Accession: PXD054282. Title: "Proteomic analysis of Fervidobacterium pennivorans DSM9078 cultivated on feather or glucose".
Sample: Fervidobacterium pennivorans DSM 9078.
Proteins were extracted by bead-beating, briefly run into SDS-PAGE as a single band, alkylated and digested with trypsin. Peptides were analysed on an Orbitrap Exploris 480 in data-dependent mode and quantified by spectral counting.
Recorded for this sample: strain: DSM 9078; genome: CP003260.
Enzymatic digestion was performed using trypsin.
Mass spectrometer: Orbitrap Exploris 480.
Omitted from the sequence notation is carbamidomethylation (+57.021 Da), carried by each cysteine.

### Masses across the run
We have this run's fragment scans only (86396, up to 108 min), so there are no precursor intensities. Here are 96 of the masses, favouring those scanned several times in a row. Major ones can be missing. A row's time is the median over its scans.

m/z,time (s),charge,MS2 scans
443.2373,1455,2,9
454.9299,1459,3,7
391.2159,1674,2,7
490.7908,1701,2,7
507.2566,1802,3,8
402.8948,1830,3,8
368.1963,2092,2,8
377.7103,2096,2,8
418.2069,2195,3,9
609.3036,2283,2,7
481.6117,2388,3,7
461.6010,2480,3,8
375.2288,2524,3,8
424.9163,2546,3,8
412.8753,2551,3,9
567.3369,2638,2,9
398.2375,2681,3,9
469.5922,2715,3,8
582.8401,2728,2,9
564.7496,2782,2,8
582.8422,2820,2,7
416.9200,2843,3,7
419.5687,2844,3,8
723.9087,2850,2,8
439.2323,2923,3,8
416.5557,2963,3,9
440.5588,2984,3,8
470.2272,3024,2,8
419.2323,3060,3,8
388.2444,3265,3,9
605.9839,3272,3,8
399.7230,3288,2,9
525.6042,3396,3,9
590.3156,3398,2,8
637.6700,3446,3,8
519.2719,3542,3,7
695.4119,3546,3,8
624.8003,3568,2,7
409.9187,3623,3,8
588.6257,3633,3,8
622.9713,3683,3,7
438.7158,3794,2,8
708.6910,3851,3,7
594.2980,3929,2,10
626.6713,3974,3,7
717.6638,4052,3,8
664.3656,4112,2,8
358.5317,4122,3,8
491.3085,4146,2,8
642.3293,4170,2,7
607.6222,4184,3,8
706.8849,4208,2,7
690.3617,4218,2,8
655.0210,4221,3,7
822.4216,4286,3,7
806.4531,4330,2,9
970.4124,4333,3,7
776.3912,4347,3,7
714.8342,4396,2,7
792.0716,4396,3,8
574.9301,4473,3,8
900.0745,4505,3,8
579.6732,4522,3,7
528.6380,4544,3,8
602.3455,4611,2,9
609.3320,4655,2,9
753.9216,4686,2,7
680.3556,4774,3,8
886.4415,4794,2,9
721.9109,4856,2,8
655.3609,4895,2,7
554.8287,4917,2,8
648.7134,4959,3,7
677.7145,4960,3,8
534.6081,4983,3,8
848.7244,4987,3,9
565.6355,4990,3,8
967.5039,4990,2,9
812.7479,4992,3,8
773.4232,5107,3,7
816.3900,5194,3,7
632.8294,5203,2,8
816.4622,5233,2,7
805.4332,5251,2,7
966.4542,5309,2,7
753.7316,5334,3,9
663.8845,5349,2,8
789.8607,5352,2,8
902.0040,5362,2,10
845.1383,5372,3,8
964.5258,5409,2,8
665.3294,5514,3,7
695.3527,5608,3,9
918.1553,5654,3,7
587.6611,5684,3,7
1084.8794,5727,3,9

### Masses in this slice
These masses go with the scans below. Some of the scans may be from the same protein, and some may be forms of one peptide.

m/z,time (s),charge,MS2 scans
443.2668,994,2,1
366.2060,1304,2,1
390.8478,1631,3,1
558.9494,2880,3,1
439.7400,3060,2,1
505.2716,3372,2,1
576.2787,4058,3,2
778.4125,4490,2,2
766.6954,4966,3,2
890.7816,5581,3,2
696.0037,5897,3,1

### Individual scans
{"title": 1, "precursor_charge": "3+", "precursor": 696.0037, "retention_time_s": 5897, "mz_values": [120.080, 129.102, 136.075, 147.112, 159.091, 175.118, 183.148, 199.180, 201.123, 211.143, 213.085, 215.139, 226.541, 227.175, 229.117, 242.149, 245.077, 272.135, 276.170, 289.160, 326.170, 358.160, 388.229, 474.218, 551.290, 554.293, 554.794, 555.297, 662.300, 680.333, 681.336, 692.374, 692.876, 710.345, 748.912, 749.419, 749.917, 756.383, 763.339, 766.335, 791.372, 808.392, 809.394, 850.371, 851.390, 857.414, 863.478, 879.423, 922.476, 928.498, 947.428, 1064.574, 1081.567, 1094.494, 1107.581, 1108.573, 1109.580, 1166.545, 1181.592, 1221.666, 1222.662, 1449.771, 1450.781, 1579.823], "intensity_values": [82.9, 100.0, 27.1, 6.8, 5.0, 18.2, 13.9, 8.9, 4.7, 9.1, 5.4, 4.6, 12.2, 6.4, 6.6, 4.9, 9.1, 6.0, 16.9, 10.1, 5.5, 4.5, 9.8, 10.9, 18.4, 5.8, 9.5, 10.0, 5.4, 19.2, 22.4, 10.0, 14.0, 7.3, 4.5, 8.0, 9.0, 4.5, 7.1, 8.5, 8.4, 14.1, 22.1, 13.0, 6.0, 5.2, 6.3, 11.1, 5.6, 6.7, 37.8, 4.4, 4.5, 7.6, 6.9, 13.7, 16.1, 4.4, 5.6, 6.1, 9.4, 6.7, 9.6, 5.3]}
First choice: FGGEEFVLLFPSTGEEEAK (90%)
Source protein: Diguanylate cyclase (GGDEF) domain-containing protein (Ferpe_0784, H9UBK8)
Marked peaks:
120.08	imm F
129.10	y1-H2O
147.11	y1
201.12	y2-NH3
474.22	y9 2+
662.30	y6
763.34	y7
766.34	b7
850.37	y8
879.42	b8
947.43	y9
1094.49	y10

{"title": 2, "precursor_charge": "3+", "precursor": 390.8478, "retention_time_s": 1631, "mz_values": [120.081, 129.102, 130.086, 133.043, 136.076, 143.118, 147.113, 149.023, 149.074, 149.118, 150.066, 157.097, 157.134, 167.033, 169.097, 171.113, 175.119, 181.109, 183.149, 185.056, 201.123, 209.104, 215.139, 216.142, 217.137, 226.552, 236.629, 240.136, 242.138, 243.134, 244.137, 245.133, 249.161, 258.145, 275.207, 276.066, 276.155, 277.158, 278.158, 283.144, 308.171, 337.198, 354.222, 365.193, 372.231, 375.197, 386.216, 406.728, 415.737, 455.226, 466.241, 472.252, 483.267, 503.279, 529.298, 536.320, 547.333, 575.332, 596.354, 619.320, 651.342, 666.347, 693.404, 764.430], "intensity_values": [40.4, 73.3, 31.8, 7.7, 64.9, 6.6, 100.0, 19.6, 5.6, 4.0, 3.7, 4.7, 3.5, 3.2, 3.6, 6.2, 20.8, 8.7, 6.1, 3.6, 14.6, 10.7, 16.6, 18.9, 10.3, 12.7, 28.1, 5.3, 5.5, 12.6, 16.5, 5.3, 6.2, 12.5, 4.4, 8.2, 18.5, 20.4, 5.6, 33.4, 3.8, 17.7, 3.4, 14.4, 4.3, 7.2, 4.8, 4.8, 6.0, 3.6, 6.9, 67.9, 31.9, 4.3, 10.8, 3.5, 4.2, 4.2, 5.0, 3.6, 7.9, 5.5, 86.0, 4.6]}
First choice: MCDIDNFKK (98%)
Source protein: Diguanylate cyclase (GGDEF) domain-containing protein (Ferpe_0784, H9UBK8)
Marked peaks:
120.08	imm F
129.10	y1-H2O
130.09	y1-NH3
133.04	imm C(cam)
147.11	y1
275.21	y2
536.32	y4
651.34	y5
764.43	y6

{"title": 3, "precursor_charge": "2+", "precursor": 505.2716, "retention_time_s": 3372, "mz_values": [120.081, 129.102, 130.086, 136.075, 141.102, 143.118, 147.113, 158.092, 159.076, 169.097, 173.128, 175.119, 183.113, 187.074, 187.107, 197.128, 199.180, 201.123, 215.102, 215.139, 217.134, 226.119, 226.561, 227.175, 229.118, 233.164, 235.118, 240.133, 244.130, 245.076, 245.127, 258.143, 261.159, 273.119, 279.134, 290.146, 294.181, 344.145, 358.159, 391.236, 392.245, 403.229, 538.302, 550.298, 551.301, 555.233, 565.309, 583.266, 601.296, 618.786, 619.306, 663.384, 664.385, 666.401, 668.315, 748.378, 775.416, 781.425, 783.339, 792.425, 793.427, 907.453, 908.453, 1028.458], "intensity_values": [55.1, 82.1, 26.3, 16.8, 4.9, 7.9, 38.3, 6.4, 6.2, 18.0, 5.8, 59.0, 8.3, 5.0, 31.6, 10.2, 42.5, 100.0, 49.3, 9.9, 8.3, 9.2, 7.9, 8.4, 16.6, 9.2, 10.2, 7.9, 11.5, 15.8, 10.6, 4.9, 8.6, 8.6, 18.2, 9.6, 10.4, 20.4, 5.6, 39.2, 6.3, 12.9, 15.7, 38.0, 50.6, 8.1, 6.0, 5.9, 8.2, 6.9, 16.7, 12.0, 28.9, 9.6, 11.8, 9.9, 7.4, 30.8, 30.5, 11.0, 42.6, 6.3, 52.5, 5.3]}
First choice: DLDKFPFK (99%)
Source protein: Diguanylate cyclase (GGDEF) domain-containing protein (Ferpe_0784, H9UBK8)
Marked peaks:
120.08	imm F
129.10	y1-H2O
130.09	y1-NH3
147.11	y1
201.12	a2
229.12	b2
294.18	y2
344.15	b3
391.24	y3
538.30	y4
601.30	b5-H2O
619.31	b5
666.40	y5
781.43	y6
Further peaks fit a co-eluting peptide: VDEIFIDR (2+, m/z 503.76): y1 175.12, b2 215.10, y2 290.15, y3 403.23, y4 550.30, y5 663.38, y6 792.43, y7 907.45

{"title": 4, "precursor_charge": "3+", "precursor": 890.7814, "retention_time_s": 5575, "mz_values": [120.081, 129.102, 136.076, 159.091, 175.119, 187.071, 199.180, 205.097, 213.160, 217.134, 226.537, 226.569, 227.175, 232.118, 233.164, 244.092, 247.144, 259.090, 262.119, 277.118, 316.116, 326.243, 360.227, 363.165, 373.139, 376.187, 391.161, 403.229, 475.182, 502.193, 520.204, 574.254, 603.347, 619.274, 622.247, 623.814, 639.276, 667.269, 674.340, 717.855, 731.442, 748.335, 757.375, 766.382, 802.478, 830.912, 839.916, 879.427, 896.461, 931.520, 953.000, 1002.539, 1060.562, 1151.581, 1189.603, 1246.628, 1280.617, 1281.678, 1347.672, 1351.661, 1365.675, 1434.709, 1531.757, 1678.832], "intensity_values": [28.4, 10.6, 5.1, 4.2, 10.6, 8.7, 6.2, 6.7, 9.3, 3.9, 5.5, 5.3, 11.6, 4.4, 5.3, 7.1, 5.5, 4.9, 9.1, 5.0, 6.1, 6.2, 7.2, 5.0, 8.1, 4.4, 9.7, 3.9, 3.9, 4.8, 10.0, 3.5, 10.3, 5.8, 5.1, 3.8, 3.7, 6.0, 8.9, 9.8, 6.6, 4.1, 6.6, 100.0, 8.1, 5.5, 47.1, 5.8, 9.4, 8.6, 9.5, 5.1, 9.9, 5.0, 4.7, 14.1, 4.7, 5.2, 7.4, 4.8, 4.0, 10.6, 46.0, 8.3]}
Against scan 1, this peptide measures about 584.33 Da heavier. Shared peaks include that scan's b8. Shifted by that mass: that scan's y1 to 731.44 (y6 here), y6 to 1246.63 (y11 here), y7 to 1347.67 (y12 here), y8 to 1434.71 (y13 here), y9 to 1531.76 (y14 here).
First choice: FGGEEFVLLFPSTGEEEAKTVVER (99%)
Source protein: Diguanylate cyclase (GGDEF) domain-containing protein (Ferpe_0784, H9UBK8)
Marked peaks:
120.08	imm F
175.12	y1
187.07	int. GE
199.18	int. LL-CO
205.10	b2
213.16	int. VL
227.18	int. LL
244.09	int. GGE
247.14	int. FV
259.09	int. EE
262.12	b3
277.12	int. EF
316.12	int. GEE
326.24	int. VLL
360.23	int. FVL
363.17	a4
376.19	int. EFV
391.16	b4
403.23	y3
502.19	b5-H2O
520.20	b5
603.35	y5
623.81	y11 2+
639.28	a6
667.27	b6
674.34	y12 2+
717.86	y13 2+
731.44	y6
748.34	b7-H2O
757.38	y14-H2O 2+
766.38	y14 2+
802.48	y7
830.91	y15-H2O 2+
839.92	y15 2+
879.43	b8
896.46	y16 2+
931.52	y8
953.00	y17 2+
1002.54	y18 2+
1060.56	y9
1189.60	y10
1246.63	y11
1347.67	y12
1434.71	y13
1531.76	y14
1678.83	y15

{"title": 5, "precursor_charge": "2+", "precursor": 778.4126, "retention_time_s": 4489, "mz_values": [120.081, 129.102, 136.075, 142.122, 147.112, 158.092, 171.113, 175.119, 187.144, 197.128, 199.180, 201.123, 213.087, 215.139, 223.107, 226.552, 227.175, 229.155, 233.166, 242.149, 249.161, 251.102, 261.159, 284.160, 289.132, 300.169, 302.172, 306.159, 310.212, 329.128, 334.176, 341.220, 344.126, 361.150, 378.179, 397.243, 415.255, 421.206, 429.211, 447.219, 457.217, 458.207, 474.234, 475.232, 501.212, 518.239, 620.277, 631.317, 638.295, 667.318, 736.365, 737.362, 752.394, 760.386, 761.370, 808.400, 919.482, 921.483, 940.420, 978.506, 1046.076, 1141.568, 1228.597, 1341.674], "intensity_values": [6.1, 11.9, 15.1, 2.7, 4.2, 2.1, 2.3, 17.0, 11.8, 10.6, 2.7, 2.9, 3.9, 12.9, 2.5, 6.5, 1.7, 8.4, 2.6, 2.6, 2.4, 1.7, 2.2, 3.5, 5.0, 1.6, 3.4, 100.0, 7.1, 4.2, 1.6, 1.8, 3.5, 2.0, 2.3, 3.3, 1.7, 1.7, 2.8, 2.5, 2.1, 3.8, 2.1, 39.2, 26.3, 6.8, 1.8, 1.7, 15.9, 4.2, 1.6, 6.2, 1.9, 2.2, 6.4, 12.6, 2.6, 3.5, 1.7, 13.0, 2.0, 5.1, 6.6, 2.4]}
First choice: ITLSYGIAVYPACK (99%)
Source protein: Diguanylate cyclase (GGDEF) domain-containing protein (Ferpe_0784, H9UBK8)
Marked peaks:
129.10	y1-H2O
136.08	imm Y
147.11	y1
187.14	a2
197.13	b2-H2O
215.14	b2
242.15	int. GIA
284.16	int. TLS-H2O
289.13	y2-H2O
302.17	int. TLS
310.21	b3-H2O
329.13	int. PAC
334.18	int. YGI
341.22	int. GIAV
361.15	y3-NH3
378.18	y3
397.24	b4-H2O
415.26	b4
421.21	int. LSYG
458.21	y4-NH3
475.23	y4
638.30	y5
737.36	y6
808.40	y7
921.48	y8
978.51	y9
1141.57	y10
1228.60	y11
1341.67	y12

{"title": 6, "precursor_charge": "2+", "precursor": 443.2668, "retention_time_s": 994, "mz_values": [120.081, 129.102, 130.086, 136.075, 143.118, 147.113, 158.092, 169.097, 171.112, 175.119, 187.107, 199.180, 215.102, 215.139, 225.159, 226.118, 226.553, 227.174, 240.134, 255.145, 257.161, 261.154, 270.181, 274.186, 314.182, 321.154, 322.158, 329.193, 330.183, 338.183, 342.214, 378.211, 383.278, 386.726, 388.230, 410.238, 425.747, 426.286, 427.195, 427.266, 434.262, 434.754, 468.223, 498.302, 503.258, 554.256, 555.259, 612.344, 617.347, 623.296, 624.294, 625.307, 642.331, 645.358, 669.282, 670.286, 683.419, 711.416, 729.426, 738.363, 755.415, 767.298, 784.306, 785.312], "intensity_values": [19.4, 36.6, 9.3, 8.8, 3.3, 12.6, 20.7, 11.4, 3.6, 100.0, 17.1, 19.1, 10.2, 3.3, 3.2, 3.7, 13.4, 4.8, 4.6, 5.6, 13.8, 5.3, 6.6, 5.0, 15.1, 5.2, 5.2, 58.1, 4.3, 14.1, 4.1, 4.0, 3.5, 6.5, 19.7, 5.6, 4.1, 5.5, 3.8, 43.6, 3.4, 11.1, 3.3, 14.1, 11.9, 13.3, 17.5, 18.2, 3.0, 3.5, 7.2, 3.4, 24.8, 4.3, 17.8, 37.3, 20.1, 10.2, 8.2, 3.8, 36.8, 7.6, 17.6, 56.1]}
First choice: ILRDNVR (99%)
Source protein: Diguanylate cyclase (GGDEF) domain-containing protein (Ferpe_0784, H9UBK8)
Marked peaks:
158.09	y1-NH3
175.12	y1
199.18	a2
227.17	b2
257.16	y2-NH3
274.19	y2
330.18	y5 2+
378.21	y6-NH3 2+
383.28	b3
386.73	y6 2+
388.23	y3
434.26	precursor-H2O 2+
434.75	precursor-NH3 2+
498.30	b4
503.26	y4
612.34	b5
642.33	y5-NH3
683.42	a6
711.42	b6
755.42	y6-NH3

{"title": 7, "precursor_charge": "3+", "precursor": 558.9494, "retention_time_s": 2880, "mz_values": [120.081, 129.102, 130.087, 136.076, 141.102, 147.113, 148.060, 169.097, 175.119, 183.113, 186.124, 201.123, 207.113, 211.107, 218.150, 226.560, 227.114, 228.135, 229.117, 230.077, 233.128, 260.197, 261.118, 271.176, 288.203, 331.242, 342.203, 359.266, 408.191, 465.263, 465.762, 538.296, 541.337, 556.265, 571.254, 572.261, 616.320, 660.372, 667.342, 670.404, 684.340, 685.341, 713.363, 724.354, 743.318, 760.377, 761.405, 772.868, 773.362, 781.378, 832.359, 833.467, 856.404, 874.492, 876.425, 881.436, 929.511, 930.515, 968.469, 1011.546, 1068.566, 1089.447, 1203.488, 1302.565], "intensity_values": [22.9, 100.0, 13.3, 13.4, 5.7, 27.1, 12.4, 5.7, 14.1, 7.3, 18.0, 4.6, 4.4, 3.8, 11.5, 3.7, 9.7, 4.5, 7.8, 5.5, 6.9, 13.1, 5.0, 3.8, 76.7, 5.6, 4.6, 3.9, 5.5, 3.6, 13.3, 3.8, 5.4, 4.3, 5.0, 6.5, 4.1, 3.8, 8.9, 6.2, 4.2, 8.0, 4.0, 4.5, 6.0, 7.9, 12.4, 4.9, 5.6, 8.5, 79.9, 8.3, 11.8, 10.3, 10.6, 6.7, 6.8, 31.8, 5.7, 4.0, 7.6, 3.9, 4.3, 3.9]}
First choice: INDTYGHLTGDEVLK (99%)
Source protein: Diguanylate cyclase (GGDEF) domain-containing protein (Ferpe_0784, H9UBK8)
Marked peaks:
129.10	y1-H2O
130.09	y1-NH3
136.08	imm Y
147.11	y1
211.11	b2-NH3
228.14	b2
260.20	y2
359.27	y3
616.32	y11 2+
724.35	y13 2+
761.41	y7
772.87	y14-NH3 2+
781.38	y14 2+
874.49	y8
1011.55	y9
1068.57	y10

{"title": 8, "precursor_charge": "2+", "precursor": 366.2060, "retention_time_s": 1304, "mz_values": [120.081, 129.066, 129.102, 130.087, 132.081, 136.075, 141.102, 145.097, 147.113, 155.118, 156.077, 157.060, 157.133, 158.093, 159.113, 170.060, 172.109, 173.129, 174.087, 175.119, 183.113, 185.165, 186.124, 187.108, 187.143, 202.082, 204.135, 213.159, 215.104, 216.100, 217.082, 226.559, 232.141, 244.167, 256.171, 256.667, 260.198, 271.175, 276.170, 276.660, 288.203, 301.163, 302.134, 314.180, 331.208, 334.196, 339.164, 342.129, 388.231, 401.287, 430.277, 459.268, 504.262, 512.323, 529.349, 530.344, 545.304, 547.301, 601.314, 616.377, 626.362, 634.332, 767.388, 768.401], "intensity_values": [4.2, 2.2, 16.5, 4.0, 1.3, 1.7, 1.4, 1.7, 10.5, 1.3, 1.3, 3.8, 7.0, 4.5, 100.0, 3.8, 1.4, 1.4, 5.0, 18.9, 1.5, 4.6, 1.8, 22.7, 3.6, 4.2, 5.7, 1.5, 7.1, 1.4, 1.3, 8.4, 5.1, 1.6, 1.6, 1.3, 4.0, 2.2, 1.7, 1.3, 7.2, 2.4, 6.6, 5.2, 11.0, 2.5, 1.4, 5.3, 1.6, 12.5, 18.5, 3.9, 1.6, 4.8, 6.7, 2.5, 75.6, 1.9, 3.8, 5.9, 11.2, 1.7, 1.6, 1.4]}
First choice: SVDVVGR (98%)
Source protein: Diguanylate cyclase (GGDEF) domain-containing protein (Ferpe_0784, H9UBK8)
Marked peaks:
158.09	y1-NH3
159.11	a2
175.12	y1
187.11	b2
215.10	int. VD
232.14	y2
302.13	b3
314.18	y3-NH3
331.21	y3
430.28	y4
545.30	y5
626.36	y6-H2O

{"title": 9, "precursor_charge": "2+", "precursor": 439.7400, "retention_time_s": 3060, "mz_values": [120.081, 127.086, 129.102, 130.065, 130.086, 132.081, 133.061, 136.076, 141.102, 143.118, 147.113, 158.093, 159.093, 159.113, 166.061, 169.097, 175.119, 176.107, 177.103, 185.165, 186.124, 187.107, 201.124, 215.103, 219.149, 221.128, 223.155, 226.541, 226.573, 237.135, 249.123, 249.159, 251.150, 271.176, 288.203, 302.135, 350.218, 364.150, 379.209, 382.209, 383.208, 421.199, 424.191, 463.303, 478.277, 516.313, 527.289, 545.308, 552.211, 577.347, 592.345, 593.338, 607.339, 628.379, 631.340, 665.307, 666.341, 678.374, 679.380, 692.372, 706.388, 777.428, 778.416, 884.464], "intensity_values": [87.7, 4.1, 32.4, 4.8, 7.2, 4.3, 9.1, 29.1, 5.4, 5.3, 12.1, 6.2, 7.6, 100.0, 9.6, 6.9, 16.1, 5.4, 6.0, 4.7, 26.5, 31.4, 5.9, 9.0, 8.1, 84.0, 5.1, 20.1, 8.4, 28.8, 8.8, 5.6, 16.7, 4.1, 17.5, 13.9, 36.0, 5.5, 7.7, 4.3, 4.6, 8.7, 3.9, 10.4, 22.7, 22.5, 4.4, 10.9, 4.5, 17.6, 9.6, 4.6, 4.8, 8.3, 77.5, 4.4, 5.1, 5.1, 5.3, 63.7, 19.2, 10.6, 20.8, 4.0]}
Relative to scan 8, the neutral mass is about 147.07 Da heavier. The peaks in common include that scan's b2 and b3. Moved by the same mass: scan 8's y2 to 379.21 (y3 here), y3 to 478.28 (y4 here), y4 to 577.35 (y5 here), y5 to 692.37 (y6 here).
First choice: SVDVVGRF (95%)
Source protein: Diguanylate cyclase (GGDEF) domain-containing protein (Ferpe_0784, H9UBK8)
Marked peaks:
120.08	imm F
159.11	a2
169.10	b2-H2O
187.11	b2
302.14	b3
379.21	y3
478.28	y4
577.35	y5
692.37	y6

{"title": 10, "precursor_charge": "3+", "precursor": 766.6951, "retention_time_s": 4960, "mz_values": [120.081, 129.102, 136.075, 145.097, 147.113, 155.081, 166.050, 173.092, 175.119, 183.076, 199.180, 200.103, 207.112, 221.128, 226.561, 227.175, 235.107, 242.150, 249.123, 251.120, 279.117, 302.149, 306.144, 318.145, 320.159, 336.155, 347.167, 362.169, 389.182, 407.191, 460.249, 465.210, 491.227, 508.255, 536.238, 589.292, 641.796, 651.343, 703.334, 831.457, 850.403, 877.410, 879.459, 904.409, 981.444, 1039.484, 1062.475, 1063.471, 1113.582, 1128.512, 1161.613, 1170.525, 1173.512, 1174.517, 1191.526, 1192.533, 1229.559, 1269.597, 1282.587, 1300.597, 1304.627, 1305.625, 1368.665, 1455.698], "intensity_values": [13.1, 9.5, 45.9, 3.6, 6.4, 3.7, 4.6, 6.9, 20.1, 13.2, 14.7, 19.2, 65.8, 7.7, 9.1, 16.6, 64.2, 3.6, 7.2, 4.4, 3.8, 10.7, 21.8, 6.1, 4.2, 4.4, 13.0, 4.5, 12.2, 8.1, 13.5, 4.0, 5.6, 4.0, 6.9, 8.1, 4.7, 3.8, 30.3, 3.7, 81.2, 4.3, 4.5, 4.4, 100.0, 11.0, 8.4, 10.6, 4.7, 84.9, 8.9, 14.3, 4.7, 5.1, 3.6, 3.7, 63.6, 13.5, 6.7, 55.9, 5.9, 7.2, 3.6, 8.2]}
First choice: AQSEQGELSVVMCDIDNFKK (90%)
Source protein: Diguanylate cyclase (GGDEF) domain-containing protein (Ferpe_0784, H9UBK8)
Marked peaks:
120.08	imm F
129.10	y1-H2O
147.11	y1
183.08	b2-NH3
200.10	b2
651.34	y5
879.46	y7
1039.48	y8
1170.53	y9
1269.60	y10
1368.67	y11
1455.70	y12

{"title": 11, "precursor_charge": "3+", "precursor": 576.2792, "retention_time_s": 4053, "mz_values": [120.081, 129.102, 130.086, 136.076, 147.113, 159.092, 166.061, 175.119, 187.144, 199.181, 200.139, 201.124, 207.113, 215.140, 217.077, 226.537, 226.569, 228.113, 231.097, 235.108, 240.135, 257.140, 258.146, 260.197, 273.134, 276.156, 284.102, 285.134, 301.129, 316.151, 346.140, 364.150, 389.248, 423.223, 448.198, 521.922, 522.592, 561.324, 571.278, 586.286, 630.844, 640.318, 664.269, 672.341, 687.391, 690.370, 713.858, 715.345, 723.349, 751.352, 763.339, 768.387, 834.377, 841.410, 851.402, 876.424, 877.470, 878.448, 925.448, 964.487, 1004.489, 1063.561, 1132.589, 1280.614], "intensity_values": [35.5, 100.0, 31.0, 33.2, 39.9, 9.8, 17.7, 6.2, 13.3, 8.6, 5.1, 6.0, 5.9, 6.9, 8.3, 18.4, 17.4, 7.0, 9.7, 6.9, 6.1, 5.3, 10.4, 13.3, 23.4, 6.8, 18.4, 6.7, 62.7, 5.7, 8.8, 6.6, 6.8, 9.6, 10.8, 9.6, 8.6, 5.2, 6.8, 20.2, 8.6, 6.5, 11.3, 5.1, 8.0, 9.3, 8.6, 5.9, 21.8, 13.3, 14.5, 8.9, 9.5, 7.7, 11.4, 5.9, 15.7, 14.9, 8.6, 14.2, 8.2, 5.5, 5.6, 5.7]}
First choice: YHFSEVLQHYFEK (99%)
Source protein: Diguanylate cyclase (GGDEF) domain-containing protein (Ferpe_0784, H9UBK8)
Marked peaks:
120.08	imm F
129.10	y1-H2O
130.09	y1-NH3
136.08	imm Y
147.11	y1
207.11	int. FS-CO
235.11	int. FS
258.15	y2-H2O
273.13	a2
276.16	y2
285.13	y4-NH3 2+
301.13	b2
316.15	int. SEV
346.14	int. FSE-H2O
364.15	int. FSE
423.22	y3
448.20	b3
521.92	y12 3+
571.28	b9 2+
586.29	y4
640.32	y10 2+
664.27	b5
713.86	y11 2+
723.35	y5
763.34	b6
834.38	y6-NH3
851.40	y6
876.42	b7
964.49	y7
1004.49	b8
1063.56	y8

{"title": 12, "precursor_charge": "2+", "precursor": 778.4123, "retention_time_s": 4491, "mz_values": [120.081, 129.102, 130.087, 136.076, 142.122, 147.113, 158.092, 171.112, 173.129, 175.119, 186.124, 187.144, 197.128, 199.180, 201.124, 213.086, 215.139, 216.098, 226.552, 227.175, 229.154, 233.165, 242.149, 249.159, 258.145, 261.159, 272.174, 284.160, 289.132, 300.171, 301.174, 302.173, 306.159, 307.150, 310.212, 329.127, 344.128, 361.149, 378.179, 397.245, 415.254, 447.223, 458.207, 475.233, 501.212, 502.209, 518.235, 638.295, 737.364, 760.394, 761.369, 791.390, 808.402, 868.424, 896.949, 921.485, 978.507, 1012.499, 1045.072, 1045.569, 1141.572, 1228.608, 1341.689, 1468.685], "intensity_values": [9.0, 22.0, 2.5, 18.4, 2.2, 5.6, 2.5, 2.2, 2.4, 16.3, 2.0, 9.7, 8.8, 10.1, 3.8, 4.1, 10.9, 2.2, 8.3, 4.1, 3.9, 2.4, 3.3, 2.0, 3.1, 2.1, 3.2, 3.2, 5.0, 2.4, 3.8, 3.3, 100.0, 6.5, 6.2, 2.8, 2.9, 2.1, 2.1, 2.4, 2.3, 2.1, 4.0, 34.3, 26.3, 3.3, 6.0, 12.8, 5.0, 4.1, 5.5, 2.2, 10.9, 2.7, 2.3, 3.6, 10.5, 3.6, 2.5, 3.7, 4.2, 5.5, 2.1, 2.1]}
Same precursor as scan 5 and at about the same time. Shared peaks include scan 5's y5, y6, y7, y8, y9, y10, y11 and y12.
First choice: ITLSYGIAVYPACK (99%)
Source protein: Diguanylate cyclase (GGDEF) domain-containing protein (Ferpe_0784, H9UBK8)
Marked peaks:
129.10	y1-H2O
130.09	y1-NH3
136.08	imm Y
147.11	y1
187.14	a2
197.13	b2-H2O
215.14	b2
242.15	int. GIA
284.16	int. TLS-H2O
289.13	y2-H2O
302.17	int. TLS
310.21	b3-H2O
329.13	int. PAC
378.18	y3
397.25	b4-H2O
415.25	b4
458.21	y4-NH3
475.23	y4
638.30	y5
737.36	y6
808.40	y7
921.49	y8
978.51	y9
1141.57	y10
1228.61	y11
1341.69	y12

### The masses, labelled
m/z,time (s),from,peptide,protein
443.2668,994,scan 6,ILRDNVR,Diguanylate cyclase (GGDEF) domain-containing protein (H9UBK8)
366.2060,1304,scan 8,SVDVVGR,Diguanylate cyclase (GGDEF) domain-containing protein (H9UBK8)
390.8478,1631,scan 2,MCDIDNFKK,Diguanylate cyclase (GGDEF) domain-containing protein (H9UBK8)
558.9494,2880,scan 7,INDTYGHLTGDEVLK,Diguanylate cyclase (GGDEF) domain-containing protein (H9UBK8)
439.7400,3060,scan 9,SVDVVGRF,Diguanylate cyclase (GGDEF) domain-containing protein (H9UBK8)
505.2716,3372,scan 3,DLDKFPFK,Diguanylate cyclase (GGDEF) domain-containing protein (H9UBK8)
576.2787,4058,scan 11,YHFSEVLQHYFEK,Diguanylate cyclase (GGDEF) domain-containing protein (H9UBK8)
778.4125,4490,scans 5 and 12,ITLSYGIAVYPACK,Diguanylate cyclase (GGDEF) domain-containing protein (H9UBK8)
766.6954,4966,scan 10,AQSEQGELSVVMCDIDNFKK,Diguanylate cyclase (GGDEF) domain-containing protein (H9UBK8)
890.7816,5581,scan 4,FGGEEFVLLFPSTGEEEAKTVVER,Diguanylate cyclase (GGDEF) domain-containing protein (H9UBK8)
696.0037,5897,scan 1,FGGEEFVLLFPSTGEEEAK,Diguanylate cyclase (GGDEF) domain-containing protein (H9UBK8)

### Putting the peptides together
- Scans 1, 2, 3, 4, 5, 6, 7, 8, 9, 10, 11 and 12: 11 peptides of Diguanylate cyclase (GGDEF) domain-containing protein (Ferpe_0784, H9UBK8). These scans cover residues 1160-1207, 1212-1249 and 1256-1277 of its 1316 residues.